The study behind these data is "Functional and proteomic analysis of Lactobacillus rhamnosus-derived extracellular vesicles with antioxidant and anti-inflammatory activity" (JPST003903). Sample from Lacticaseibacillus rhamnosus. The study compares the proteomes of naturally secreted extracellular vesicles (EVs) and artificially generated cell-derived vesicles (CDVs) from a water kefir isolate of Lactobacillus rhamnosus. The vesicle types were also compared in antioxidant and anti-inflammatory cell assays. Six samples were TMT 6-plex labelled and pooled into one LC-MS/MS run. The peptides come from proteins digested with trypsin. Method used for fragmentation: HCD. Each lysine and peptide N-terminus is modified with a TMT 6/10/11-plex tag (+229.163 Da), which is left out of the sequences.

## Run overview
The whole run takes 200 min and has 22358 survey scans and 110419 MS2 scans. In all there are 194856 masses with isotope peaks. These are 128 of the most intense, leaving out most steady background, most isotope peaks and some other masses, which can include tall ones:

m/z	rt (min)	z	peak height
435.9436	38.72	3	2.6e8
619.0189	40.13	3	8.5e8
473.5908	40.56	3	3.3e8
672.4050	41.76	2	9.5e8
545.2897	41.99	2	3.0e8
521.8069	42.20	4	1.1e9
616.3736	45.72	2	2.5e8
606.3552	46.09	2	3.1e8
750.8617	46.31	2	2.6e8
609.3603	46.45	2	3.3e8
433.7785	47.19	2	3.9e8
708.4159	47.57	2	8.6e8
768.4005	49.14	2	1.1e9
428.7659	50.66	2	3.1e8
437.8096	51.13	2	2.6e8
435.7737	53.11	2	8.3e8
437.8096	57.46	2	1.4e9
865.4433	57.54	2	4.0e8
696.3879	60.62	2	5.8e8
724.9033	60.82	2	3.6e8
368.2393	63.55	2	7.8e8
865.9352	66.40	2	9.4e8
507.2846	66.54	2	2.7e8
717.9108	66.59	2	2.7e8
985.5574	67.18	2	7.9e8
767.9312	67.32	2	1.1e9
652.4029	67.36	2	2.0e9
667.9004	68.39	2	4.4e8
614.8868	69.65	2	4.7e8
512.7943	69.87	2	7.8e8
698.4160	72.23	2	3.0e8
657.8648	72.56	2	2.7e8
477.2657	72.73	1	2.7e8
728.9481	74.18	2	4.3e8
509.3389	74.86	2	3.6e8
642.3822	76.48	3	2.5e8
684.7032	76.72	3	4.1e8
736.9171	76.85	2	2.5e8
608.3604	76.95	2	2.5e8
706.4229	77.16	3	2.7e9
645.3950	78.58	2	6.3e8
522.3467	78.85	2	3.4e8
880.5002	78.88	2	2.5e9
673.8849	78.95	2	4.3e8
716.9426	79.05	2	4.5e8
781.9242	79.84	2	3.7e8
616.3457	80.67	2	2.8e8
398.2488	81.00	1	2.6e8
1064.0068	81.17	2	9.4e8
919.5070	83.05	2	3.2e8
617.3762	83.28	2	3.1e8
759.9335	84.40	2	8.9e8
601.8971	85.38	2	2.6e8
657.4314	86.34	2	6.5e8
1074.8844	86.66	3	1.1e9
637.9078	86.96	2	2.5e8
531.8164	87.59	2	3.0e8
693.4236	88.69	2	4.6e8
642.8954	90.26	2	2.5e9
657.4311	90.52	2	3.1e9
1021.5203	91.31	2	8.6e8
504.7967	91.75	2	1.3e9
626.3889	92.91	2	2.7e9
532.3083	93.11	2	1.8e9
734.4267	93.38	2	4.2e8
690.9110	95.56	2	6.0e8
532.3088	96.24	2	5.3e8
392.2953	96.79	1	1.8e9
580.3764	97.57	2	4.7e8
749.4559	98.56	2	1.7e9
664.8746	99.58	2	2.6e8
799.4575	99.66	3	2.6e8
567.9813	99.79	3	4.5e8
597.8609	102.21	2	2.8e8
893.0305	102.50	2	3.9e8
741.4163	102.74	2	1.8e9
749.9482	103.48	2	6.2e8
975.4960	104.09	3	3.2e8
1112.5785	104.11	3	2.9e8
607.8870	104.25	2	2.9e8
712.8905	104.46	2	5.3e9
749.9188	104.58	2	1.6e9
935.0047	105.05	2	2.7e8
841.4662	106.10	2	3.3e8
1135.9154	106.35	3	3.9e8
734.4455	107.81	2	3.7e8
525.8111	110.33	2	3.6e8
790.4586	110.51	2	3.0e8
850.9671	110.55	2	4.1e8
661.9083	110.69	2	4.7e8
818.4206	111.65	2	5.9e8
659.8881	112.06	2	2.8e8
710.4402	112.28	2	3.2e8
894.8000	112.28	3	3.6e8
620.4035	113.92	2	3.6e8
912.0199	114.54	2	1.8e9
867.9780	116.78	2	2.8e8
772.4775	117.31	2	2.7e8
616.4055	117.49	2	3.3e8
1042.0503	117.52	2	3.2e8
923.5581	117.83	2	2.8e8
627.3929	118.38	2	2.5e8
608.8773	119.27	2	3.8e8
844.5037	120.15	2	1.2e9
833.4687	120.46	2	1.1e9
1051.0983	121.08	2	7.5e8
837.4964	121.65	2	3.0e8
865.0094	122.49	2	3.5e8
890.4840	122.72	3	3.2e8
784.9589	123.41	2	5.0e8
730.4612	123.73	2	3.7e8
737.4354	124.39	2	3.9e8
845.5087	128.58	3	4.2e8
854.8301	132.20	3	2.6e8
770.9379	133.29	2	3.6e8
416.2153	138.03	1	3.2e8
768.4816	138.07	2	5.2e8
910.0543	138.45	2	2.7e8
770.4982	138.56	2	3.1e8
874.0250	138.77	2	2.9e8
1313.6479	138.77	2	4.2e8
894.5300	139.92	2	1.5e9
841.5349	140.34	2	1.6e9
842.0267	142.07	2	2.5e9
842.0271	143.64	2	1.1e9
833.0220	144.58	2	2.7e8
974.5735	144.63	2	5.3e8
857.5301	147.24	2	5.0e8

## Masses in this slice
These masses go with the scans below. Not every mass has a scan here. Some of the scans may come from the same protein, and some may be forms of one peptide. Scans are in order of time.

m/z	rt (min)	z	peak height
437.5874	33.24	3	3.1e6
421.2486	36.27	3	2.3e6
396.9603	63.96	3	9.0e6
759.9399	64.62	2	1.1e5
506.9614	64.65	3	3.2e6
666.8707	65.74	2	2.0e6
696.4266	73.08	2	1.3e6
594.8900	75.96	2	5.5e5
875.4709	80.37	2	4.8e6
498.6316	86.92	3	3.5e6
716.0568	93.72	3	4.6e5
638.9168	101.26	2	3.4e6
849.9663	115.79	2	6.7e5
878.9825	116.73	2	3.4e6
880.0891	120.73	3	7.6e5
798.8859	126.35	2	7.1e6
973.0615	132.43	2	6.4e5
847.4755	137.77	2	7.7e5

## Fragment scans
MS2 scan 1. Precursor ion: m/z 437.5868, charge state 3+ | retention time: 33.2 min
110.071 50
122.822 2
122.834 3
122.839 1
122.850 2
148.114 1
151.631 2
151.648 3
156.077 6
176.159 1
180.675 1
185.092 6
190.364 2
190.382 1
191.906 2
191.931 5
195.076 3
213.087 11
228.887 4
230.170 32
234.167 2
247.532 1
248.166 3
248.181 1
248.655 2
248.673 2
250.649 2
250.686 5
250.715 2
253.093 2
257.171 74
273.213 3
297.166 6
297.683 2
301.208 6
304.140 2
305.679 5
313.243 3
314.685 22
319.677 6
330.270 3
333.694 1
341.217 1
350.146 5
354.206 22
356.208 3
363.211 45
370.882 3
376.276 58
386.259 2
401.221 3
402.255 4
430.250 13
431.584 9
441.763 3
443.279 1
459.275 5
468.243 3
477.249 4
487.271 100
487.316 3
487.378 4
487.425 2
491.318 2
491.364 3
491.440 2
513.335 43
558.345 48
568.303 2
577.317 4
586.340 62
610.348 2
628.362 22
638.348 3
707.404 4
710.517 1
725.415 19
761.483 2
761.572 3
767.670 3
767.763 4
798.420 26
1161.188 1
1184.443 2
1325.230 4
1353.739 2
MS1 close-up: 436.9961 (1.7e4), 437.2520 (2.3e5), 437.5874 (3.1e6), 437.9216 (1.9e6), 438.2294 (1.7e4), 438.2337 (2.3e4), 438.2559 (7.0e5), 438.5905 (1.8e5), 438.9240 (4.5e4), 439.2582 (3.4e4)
Matched peaks: 376.276 (y1), 513.335 (y2), 257.171 (y2 2+), 628.362 (y3), 314.685 (y3 2+), 725.415 (y4), 363.211 (y4 2+), 301.208 (b1), 430.250 (b2), 487.271 (b3), 586.340 (b4), 798.420 (b6), 468.243 (b7 2+), 248.655 (y2-NH3 2+), 610.348 (y3-H2O), 305.679 (y3-H2O 2+), 707.404 (y4-H2O), 354.206 (y4-H2O 2+), 273.213 (a1), 402.255 (a2), 459.275 (a3), 558.345 (a4), 431.584 (precursor-H2O 3+), 185.092 (int. PD-CO), 213.087 (int. PD), 253.093 (int. DH), 350.146 (int. PDH), 110.071 (imm H), 230.170 (tag ion)
Peptide call: AEGVPDHK
Estimated confidence: very likely, 95%
From: Ribonuclease M5 (rnmV, A0A508YKA9)

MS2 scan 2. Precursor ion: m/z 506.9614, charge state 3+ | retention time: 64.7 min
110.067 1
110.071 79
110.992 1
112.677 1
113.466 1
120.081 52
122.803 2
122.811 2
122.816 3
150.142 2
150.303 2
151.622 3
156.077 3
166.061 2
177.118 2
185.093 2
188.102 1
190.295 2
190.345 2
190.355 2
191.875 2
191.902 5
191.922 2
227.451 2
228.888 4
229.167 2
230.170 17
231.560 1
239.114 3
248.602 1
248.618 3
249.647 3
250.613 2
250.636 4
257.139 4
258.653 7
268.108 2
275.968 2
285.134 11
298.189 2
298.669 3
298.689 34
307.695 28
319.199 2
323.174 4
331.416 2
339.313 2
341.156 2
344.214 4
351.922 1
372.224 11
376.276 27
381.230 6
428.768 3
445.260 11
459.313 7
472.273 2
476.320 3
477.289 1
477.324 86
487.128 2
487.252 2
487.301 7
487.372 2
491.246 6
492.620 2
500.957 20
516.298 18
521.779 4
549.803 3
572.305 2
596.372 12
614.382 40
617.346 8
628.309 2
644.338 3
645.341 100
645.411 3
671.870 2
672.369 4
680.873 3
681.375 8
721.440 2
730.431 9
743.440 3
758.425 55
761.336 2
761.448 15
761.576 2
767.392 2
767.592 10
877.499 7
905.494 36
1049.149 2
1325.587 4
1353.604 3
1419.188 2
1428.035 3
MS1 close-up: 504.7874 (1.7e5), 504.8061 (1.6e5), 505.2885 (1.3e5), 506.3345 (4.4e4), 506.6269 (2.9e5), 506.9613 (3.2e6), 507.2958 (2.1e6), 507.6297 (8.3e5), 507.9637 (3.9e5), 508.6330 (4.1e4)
Matched peaks: 376.276 (y1), 477.324 (y2), 614.382 (y3), 307.695 (y3 2+), 761.448 (y4), 381.230 (y4 2+), 344.214 (b1), 445.260 (b2), 516.298 (b3), 645.341 (b4), 758.425 (b5), 905.494 (b6), 521.779 (b7 2+), 572.305 (b8 2+), 459.313 (y2-H2O), 596.372 (y3-H2O), 298.689 (y3-H2O 2+), 743.440 (y4-H2O), 372.224 (y4-H2O 2+), 428.768 (y5-H2O 2+), 628.309 (b4-NH3), 617.346 (a4), 730.431 (a5), 877.499 (a6), 500.957 (precursor-H2O 3+), 239.114 (int. HT), 257.139 (int. FH-CO), 285.134 (int. FH), 110.071 (imm H), 120.081 (imm F), 230.170 (tag ion)
Peptide call: NTAEIFHTK
Estimated confidence: near certain, 99%
From: Hydrolase (E6L36_00805, A0AB74I8U4)

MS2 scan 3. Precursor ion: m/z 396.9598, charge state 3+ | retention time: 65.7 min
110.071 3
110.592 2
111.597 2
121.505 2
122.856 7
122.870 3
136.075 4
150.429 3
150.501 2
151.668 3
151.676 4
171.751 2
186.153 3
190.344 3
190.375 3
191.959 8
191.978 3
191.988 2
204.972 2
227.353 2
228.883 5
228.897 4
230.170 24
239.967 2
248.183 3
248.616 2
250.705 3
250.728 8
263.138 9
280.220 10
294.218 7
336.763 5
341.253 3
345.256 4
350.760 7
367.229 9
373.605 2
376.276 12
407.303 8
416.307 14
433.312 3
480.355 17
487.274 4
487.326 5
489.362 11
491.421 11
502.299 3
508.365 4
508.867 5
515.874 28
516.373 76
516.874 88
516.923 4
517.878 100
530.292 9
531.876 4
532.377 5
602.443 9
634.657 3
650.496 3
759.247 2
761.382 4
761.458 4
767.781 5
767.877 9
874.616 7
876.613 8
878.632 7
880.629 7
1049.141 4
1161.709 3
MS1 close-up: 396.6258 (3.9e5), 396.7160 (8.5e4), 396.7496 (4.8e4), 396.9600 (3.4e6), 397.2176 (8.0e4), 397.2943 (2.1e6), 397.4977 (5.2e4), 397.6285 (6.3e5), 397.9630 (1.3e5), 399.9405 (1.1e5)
Matched peaks: -
Peptide call: not identified

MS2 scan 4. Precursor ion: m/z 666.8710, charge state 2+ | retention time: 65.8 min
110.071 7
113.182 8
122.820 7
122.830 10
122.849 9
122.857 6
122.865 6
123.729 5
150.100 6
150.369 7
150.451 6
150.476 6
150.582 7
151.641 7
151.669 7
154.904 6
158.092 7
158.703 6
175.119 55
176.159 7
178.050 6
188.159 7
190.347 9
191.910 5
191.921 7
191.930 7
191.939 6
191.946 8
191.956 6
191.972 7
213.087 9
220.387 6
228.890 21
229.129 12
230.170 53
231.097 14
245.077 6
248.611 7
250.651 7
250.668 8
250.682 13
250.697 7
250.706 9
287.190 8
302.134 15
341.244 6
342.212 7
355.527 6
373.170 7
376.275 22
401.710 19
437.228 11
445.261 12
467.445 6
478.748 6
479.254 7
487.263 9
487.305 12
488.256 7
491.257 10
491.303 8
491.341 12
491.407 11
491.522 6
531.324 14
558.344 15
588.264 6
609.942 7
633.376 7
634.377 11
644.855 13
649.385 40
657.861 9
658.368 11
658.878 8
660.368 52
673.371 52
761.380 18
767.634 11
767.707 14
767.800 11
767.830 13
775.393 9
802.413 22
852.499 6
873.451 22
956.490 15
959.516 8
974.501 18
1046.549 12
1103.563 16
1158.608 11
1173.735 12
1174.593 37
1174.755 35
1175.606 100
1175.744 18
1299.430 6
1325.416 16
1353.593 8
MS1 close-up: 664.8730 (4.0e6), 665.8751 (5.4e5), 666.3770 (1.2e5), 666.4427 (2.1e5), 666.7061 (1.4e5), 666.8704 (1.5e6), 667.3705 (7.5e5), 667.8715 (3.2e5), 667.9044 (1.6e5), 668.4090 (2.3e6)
Matched peaks: 175.119 (y1), 531.324 (y5), 660.368 (y6), 775.393 (y7), 959.516 (y9), 1046.549 (y10), 287.190 (b1), 445.261 (b3), 558.344 (b4), 673.371 (b5), 802.413 (b6), 873.451 (b7), 974.501 (b8), 158.092 (y1-NH3), 229.129 (y2-NH3), 342.212 (y3-NH3), 956.490 (b8-H2O), 657.861 (precursor-H2O 2+), 302.134 (int. EAT), 230.170 (tag ion), 658.368 (precursor-H2O 2+ isotope)
Peptide call: GSAIDEATLAR
Estimated confidence: near certain, 99%
From: Ribonuclease M5 (rnmV, A0A508YKA9)

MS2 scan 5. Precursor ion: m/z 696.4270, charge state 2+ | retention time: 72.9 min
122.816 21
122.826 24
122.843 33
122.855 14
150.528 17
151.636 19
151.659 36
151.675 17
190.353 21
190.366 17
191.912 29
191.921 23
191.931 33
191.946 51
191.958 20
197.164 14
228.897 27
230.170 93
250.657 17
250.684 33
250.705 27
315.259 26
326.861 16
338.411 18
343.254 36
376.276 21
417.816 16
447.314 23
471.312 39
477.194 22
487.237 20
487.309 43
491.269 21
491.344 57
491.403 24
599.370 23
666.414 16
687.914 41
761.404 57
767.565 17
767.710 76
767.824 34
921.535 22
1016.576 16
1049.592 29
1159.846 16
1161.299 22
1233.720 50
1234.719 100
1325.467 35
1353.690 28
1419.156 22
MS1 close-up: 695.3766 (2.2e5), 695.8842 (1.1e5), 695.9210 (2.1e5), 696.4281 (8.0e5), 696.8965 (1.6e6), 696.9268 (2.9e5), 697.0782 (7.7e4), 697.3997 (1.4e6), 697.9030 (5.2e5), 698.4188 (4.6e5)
Matched peaks: 376.276 (y1), 447.314 (y2), 921.535 (y6), 1049.592 (y7), 343.254 (b1), 471.312 (b2), 599.370 (b3), 1016.576 (b7), 315.259 (a1), 687.914 (precursor-NH3 2+), 230.170 (tag ion)
Peptide call: IQQAQFAK
Estimated confidence: likely, 65%
From: Hydrolase (E6L36_00805, A0AB74I8U4), if the peptide is right

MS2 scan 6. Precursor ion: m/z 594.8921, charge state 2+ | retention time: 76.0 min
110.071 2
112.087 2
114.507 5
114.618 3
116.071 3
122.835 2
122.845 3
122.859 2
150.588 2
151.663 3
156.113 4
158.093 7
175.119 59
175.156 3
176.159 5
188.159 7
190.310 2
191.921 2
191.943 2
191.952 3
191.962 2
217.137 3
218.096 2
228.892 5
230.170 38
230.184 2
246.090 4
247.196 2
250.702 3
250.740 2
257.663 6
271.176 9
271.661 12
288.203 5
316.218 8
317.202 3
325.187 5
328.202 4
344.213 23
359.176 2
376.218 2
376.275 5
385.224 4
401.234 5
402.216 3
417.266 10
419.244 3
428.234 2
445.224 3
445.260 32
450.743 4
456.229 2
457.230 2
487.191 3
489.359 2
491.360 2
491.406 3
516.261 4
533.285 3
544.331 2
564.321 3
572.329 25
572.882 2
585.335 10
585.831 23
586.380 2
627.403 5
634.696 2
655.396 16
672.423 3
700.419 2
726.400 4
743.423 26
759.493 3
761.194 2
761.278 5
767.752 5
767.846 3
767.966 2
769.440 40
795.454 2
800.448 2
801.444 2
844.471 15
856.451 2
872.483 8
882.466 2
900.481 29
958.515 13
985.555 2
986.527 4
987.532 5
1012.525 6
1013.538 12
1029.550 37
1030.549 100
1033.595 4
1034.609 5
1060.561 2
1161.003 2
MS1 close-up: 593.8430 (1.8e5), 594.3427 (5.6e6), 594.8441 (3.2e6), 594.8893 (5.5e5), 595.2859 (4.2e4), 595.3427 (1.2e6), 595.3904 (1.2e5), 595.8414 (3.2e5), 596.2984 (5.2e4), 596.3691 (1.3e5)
Matched peaks: 376.275 (y1), 489.359 (y2), 759.493 (y5), 317.202 (b1), 544.331 (b3), 700.419 (b5), 672.423 (a5), 586.380 (precursor-NH3 2+), 230.170 (tag ion)
Peptide call: SINGVIK
Estimated confidence: very likely, 90%
From: Hydrolase (E6L36_00805, A0AB74I8U4)

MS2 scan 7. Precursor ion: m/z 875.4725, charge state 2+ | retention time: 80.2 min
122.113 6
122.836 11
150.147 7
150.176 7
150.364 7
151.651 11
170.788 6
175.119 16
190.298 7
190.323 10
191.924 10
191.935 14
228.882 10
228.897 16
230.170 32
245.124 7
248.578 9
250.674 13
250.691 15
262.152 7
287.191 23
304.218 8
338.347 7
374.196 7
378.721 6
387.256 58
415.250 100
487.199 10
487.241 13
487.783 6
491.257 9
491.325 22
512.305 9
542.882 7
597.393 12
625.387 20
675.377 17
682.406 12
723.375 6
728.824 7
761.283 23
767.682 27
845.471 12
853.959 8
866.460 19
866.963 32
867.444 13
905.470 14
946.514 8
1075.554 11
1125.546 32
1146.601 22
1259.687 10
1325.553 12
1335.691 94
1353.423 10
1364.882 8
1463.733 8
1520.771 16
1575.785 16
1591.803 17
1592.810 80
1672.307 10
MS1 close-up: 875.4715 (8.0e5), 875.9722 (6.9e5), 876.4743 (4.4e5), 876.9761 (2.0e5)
Matched peaks: 175.119 (y1), 262.152 (y2), 491.257 (y4), 675.377 (y6), 905.470 (y8), 1125.546 (y10), 1335.691 (y12), 1463.733 (y13), 287.191 (b1), 415.250 (b2), 512.305 (b3), 625.387 (b4), 682.406 (b5), 845.471 (b6), 946.514 (b7), 1075.554 (b8), 1146.601 (b9), 1259.687 (b10), 245.124 (y2-NH3), 723.375 (y13-H2O 2+), 387.256 (a2), 597.393 (a4), 866.460 (precursor-H2O 2+), 866.963 (precursor-NH3 2+), 230.170 (tag ion)
Peptide call: GQPIGYTEAITQSR
Estimated confidence: near certain, 99%
From: DUF975 family protein (BWR10_13990, A0AAP7FVZ5)

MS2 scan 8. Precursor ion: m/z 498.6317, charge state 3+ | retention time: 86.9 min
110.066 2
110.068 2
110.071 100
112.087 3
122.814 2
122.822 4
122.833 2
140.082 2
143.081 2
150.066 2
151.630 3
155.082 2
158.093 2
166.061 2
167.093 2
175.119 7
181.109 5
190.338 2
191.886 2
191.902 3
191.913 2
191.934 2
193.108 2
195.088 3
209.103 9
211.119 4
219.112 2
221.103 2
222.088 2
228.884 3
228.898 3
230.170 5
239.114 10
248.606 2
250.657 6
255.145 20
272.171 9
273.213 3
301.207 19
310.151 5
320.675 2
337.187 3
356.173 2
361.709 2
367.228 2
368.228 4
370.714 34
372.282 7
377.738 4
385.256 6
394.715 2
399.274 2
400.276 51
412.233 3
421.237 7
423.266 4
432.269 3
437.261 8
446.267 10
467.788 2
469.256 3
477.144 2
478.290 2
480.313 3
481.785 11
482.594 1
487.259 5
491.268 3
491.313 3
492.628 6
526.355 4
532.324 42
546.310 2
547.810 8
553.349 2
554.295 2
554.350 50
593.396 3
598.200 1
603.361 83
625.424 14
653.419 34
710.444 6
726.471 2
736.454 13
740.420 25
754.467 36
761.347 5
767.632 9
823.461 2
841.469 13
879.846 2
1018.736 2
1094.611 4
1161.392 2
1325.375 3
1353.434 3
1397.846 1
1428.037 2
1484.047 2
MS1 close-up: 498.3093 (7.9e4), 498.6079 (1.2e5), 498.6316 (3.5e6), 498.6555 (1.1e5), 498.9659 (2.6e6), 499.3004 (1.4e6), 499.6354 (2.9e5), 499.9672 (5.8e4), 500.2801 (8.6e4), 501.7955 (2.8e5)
Matched peaks: 175.119 (y1), 272.171 (y2), 385.256 (y3), 532.324 (y4), 603.361 (y5), 740.420 (y6), 370.714 (y6 2+), 841.469 (y7), 421.237 (y7 2+), 1094.611 (y10), 547.810 (y10 2+), 301.207 (b1), 400.276 (b2), 554.350 (b4), 653.419 (b5), 754.467 (b6), 446.267 (b7 2+), 481.785 (b8 2+), 158.093 (y1-NH3), 255.145 (y2-NH3), 368.228 (y3-NH3), 823.461 (y7-H2O), 412.233 (y7-H2O 2+), 736.454 (b6-H2O), 437.261 (b7-H2O 2+), 546.310 (b9-H2O 2+), 273.213 (a1), 372.282 (a2), 526.355 (a4), 625.424 (a5), 726.471 (a6), 492.628 (precursor-H2O 3+), 155.082 (int. PG), 181.109 (int. HA-CO), 209.103 (int. HA), 211.119 (int. TH-CO), 219.112 (int. AF), 221.103 (int. TH-H2O), 239.114 (int. TH), 310.151 (int. THA), 356.173 (int. HAF), 469.256 (int. HAFL), 110.071 (imm H), 112.087 (imm R-NH3), 230.170 (tag ion)
Peptide call: AVPGVTHAFLPR
Estimated confidence: near certain, 99%
From: Ribonuclease M5 (rnmV, A0A508YKA9)

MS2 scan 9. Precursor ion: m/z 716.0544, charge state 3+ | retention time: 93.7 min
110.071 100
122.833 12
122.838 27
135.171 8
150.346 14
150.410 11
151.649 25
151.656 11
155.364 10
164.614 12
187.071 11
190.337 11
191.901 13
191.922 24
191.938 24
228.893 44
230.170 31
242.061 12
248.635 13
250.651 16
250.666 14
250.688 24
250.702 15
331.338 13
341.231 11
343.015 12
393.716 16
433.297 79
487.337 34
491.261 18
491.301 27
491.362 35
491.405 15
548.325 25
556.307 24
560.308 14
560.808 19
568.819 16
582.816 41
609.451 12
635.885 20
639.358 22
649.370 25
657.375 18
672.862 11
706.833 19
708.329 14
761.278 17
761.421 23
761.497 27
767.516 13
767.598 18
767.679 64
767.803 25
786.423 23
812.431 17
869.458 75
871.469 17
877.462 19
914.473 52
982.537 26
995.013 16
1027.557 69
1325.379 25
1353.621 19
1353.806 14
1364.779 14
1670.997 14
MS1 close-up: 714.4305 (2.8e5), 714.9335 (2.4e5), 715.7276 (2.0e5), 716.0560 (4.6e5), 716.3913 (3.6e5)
Matched peaks: 433.297 (y2), 548.325 (y3), 649.370 (y4), 812.431 (y5), 869.458 (y6), 982.537 (y7), 560.308 (y8 2+), 657.375 (b4), 786.423 (b5), 914.473 (b6), 1027.557 (b7), 582.816 (b8 2+), 639.358 (b9 2+), 110.071 (imm H), 230.170 (tag ion)
Peptide call: EQLGEQLHIGYTN[Deamidated]GK
Estimated confidence: near certain, 99%
From: Ribonuclease M5 (rnmV, A0A508YKA9)

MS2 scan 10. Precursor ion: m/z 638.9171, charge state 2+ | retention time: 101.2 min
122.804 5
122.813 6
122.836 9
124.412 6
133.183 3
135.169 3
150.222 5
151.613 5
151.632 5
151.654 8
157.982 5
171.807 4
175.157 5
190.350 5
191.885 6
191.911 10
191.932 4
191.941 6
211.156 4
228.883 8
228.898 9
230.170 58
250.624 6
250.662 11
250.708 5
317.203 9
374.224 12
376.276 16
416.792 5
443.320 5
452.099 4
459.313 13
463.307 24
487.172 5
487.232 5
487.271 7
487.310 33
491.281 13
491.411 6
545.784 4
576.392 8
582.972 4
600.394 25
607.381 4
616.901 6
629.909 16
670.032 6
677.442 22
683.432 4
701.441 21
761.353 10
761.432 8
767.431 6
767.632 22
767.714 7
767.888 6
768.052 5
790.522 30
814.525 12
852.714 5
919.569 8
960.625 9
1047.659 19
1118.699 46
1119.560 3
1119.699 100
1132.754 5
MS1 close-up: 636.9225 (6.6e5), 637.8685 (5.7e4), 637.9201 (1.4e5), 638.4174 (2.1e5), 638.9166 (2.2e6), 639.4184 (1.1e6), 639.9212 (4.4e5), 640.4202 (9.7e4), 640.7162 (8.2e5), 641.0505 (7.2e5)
Matched peaks: 376.276 (y1), 463.307 (y2), 576.392 (y3), 677.442 (y4), 790.522 (y5), 960.625 (y7), 317.203 (b1), 374.224 (b2), 487.310 (b3), 600.394 (b4), 701.441 (b5), 814.525 (b6), 683.432 (b5-H2O), 459.313 (a3), 629.909 (precursor-H2O 2+), 230.170 (tag ion)
Peptide call: SGILTLSK
Estimated confidence: near certain, 99%
From: Hydrolase (E6L36_00805, A0AB74I8U4)

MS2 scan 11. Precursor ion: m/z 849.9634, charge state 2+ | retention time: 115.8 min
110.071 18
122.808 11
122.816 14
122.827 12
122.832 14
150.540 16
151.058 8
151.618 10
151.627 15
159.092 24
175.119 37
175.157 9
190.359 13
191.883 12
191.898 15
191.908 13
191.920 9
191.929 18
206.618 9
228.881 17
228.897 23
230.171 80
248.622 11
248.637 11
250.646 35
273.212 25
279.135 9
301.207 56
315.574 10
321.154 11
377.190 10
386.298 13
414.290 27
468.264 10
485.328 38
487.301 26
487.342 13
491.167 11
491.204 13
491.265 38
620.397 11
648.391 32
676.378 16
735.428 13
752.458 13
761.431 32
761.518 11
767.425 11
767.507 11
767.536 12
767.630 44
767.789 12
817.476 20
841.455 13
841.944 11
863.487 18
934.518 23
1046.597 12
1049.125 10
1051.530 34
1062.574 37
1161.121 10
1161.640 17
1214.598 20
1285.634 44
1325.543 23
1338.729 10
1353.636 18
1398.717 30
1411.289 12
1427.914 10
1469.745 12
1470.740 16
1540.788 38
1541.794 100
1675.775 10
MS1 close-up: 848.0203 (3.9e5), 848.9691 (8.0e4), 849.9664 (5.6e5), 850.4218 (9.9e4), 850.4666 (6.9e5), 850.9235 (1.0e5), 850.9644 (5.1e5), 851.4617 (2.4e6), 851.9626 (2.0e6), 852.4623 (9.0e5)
Matched peaks: 175.119 (y1), 1051.530 (y8), 1214.598 (y9), 1285.634 (y10), 1398.717 (y11), 301.207 (b1), 414.290 (b2), 485.328 (b3), 648.391 (b4), 735.428 (b5), 863.487 (b6), 934.518 (b7), 1062.574 (b8), 321.154 (y2-NH3), 273.212 (a1), 386.298 (a2), 620.397 (a4), 841.455 (precursor-NH3 2+), 159.092 (imm W), 230.171 (tag ion)
Peptide call: ALAYSQAQWLYR
Estimated confidence: near certain, 99%
From: DUF975 family protein (BWR10_13990, A0AAP7FVZ5)

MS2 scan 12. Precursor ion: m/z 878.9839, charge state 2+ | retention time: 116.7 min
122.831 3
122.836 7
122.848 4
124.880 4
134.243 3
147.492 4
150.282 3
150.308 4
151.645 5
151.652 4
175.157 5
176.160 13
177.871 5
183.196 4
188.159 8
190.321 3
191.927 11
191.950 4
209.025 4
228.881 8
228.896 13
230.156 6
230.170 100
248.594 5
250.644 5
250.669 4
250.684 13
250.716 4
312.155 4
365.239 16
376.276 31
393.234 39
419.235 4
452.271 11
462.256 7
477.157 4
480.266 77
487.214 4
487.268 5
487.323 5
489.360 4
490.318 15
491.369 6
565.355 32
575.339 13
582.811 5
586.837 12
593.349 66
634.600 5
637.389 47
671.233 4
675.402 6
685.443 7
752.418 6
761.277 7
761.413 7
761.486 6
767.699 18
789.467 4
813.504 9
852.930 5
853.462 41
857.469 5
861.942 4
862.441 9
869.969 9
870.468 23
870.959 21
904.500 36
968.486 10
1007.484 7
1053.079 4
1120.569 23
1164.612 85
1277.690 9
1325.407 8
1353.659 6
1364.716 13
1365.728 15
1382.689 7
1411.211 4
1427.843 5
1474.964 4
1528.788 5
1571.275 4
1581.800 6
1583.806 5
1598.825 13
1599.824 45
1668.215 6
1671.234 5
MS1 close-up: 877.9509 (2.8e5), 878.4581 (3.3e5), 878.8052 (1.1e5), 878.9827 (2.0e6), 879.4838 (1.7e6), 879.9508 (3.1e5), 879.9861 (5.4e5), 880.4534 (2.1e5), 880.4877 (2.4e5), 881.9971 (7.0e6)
Matched peaks: 376.276 (y1), 490.318 (y2), 637.389 (y3), 752.418 (y4), 853.462 (y5), 968.486 (y6), 1164.612 (y8), 582.811 (y8 2+), 1277.690 (y9), 1364.716 (y10), 393.234 (b1), 480.266 (b2), 593.349 (b3), 789.467 (b5), 904.500 (b6), 1120.569 (b8), 462.256 (b2-H2O), 575.339 (b3-H2O), 365.239 (a1), 452.271 (a2), 565.355 (a3), 869.969 (precursor-H2O 2+), 870.468 (precursor-NH3 2+), 312.155 (int. PVD), 230.170 (tag ion), 1365.728 (y10 isotope)
Peptide call: YSLPVDTDFNK
Estimated confidence: near certain, 99%
From: Hydrolase (E6L36_00805, A0AB74I8U4)

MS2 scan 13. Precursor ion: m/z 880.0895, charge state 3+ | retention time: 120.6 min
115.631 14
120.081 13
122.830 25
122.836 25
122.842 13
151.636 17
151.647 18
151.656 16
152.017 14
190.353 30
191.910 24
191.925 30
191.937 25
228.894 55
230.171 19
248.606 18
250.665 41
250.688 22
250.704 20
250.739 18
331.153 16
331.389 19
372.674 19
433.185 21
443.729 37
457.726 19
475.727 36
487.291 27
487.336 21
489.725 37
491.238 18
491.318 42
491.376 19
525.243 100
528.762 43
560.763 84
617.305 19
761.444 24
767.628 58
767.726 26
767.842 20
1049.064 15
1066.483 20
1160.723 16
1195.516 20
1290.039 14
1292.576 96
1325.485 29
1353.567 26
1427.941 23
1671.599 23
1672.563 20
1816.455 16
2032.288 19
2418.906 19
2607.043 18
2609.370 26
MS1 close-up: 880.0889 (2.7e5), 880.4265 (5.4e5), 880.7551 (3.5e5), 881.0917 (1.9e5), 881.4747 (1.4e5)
Matched peaks: -
Peptide call: not identified

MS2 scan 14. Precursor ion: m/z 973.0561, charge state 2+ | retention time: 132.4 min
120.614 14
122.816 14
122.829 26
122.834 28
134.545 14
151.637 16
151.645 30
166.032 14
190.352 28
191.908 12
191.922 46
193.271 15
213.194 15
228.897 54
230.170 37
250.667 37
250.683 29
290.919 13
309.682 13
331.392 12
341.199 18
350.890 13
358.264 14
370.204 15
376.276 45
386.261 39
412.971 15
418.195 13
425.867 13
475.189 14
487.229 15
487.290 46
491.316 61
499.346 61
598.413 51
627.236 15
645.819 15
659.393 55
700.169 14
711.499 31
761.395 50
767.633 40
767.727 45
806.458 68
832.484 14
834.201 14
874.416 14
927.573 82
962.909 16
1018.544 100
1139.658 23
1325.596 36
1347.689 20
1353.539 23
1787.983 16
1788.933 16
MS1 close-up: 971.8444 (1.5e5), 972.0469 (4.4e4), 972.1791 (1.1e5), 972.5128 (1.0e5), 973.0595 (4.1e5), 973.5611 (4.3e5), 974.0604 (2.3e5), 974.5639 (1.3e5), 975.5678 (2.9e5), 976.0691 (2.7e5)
Matched peaks: 376.276 (y1), 659.393 (y4), 806.458 (y5), 1018.544 (y7), 1347.689 (y10), 386.261 (b2), 499.346 (b3), 598.413 (b4), 711.499 (b5), 927.573 (b7), 1139.658 (b9), 358.264 (a2), 230.170 (tag ion)
Peptide call: GVIVLTDPDFPGEK
Estimated confidence: near certain, 99%
From: Ribonuclease M5 (rnmV, A0A508YKA9)

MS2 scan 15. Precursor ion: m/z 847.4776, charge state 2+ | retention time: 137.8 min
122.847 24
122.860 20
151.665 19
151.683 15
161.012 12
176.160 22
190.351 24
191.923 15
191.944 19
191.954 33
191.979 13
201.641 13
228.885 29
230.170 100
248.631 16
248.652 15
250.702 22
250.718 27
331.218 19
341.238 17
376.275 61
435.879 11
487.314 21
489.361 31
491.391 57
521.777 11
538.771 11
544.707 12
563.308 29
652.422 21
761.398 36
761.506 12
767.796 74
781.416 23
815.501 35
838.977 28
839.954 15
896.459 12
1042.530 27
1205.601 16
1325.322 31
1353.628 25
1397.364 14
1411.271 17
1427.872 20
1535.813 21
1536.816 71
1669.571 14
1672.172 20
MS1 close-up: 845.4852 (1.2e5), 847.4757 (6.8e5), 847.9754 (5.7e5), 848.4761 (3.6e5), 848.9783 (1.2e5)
Matched peaks: 376.275 (y1), 489.361 (y2), 652.422 (y3), 331.218 (b1), 563.308 (b3), 781.416 (b5), 1042.530 (b7), 1205.601 (b8), 230.170 (tag ion)
Peptide call: TMTFANFYLK
Estimated confidence: near certain, 99%
From: DUF975 family protein (BWR10_13990, A0AAP7FVZ5)

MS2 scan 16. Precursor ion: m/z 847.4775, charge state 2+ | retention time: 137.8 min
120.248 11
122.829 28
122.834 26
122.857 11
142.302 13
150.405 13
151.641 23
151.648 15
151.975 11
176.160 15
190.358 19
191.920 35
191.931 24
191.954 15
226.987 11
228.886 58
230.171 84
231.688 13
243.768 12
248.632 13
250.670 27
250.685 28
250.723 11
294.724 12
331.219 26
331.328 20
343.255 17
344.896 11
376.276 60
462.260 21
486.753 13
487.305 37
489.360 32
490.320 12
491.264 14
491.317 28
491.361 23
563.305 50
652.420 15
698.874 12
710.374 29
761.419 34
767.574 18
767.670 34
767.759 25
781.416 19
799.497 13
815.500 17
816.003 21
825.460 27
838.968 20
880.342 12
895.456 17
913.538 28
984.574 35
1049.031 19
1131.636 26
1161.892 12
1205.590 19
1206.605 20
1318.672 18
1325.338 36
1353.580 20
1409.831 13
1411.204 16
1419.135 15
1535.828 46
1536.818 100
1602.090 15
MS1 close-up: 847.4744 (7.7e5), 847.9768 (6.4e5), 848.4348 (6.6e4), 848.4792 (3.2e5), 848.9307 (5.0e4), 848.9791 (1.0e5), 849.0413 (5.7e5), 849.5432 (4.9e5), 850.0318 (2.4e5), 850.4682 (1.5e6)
Same precursor as scan 15 and at about the same time. Recurring here: scan 15's b1, b3, b5, b8, y1, y2 and y3.
Matched peaks: 376.276 (y1), 489.360 (y2), 652.420 (y3), 799.497 (y4), 913.538 (y5), 984.574 (y6), 1131.636 (y7), 331.219 (b1), 462.260 (b2), 563.305 (b3), 710.374 (b4), 781.416 (b5), 895.456 (b6), 1205.590 (b8), 1318.672 (b9), 838.968 (precursor-NH3 2+), 230.171 (tag ion)
Peptide call: TMTFANFYLK
Estimated confidence: near certain, 99%
From: DUF975 family protein (BWR10_13990, A0AAP7FVZ5)

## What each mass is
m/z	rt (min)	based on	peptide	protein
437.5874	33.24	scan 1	AEGVPDHK	rnmV
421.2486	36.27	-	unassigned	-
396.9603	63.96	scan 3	unassigned	-
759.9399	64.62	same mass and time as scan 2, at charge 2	NTAEIFHTK	Hydrolase (A0AB74I8U4)
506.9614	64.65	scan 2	NTAEIFHTK	Hydrolase (A0AB74I8U4)
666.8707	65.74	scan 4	GSAIDEATLAR	rnmV
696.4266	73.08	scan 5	IQQAQFAK (uncertain)	Hydrolase (A0AB74I8U4), if the peptide is right
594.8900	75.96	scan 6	SINGVIK	Hydrolase (A0AB74I8U4)
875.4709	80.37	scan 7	GQPIGYTEAITQSR	DUF975 family protein (A0AAP7FVZ5)
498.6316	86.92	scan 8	AVPGVTHAFLPR	rnmV
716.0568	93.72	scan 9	EQLGEQLHIGYTN[Deamidated]GK	rnmV
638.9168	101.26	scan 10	SGILTLSK	Hydrolase (A0AB74I8U4)
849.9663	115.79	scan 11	ALAYSQAQWLYR	DUF975 family protein (A0AAP7FVZ5)
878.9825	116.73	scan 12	YSLPVDTDFNK	Hydrolase (A0AB74I8U4)
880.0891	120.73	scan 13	unassigned	-
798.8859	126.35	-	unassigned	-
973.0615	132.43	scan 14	GVIVLTDPDFPGEK	rnmV
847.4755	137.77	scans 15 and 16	TMTFANFYLK	DUF975 family protein (A0AAP7FVZ5)

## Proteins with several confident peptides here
- Scans 1, 4, 8, 9 and 14: 5 peptides of Ribonuclease M5 (rnmV, A0A508YKA9). These scans cover residues 33-43, 52-65, 73-92 and 144-158 of its 189 residues.
- Scans 2, 6, 10 and 12: 4 peptides of Hydrolase (E6L36_00805, A0AB74I8U4). These scans cover residues 92-98, 162-169, 178-188 and 260-268 of its 355 residues. Scan 5 may belong here too.
- Scans 7, 11, 15 and 16: 3 peptides of DUF975 family protein (BWR10_13990, A0AAP7FVZ5). These scans cover residues 152-163, 169-182 and 222-231 of its 238 residues.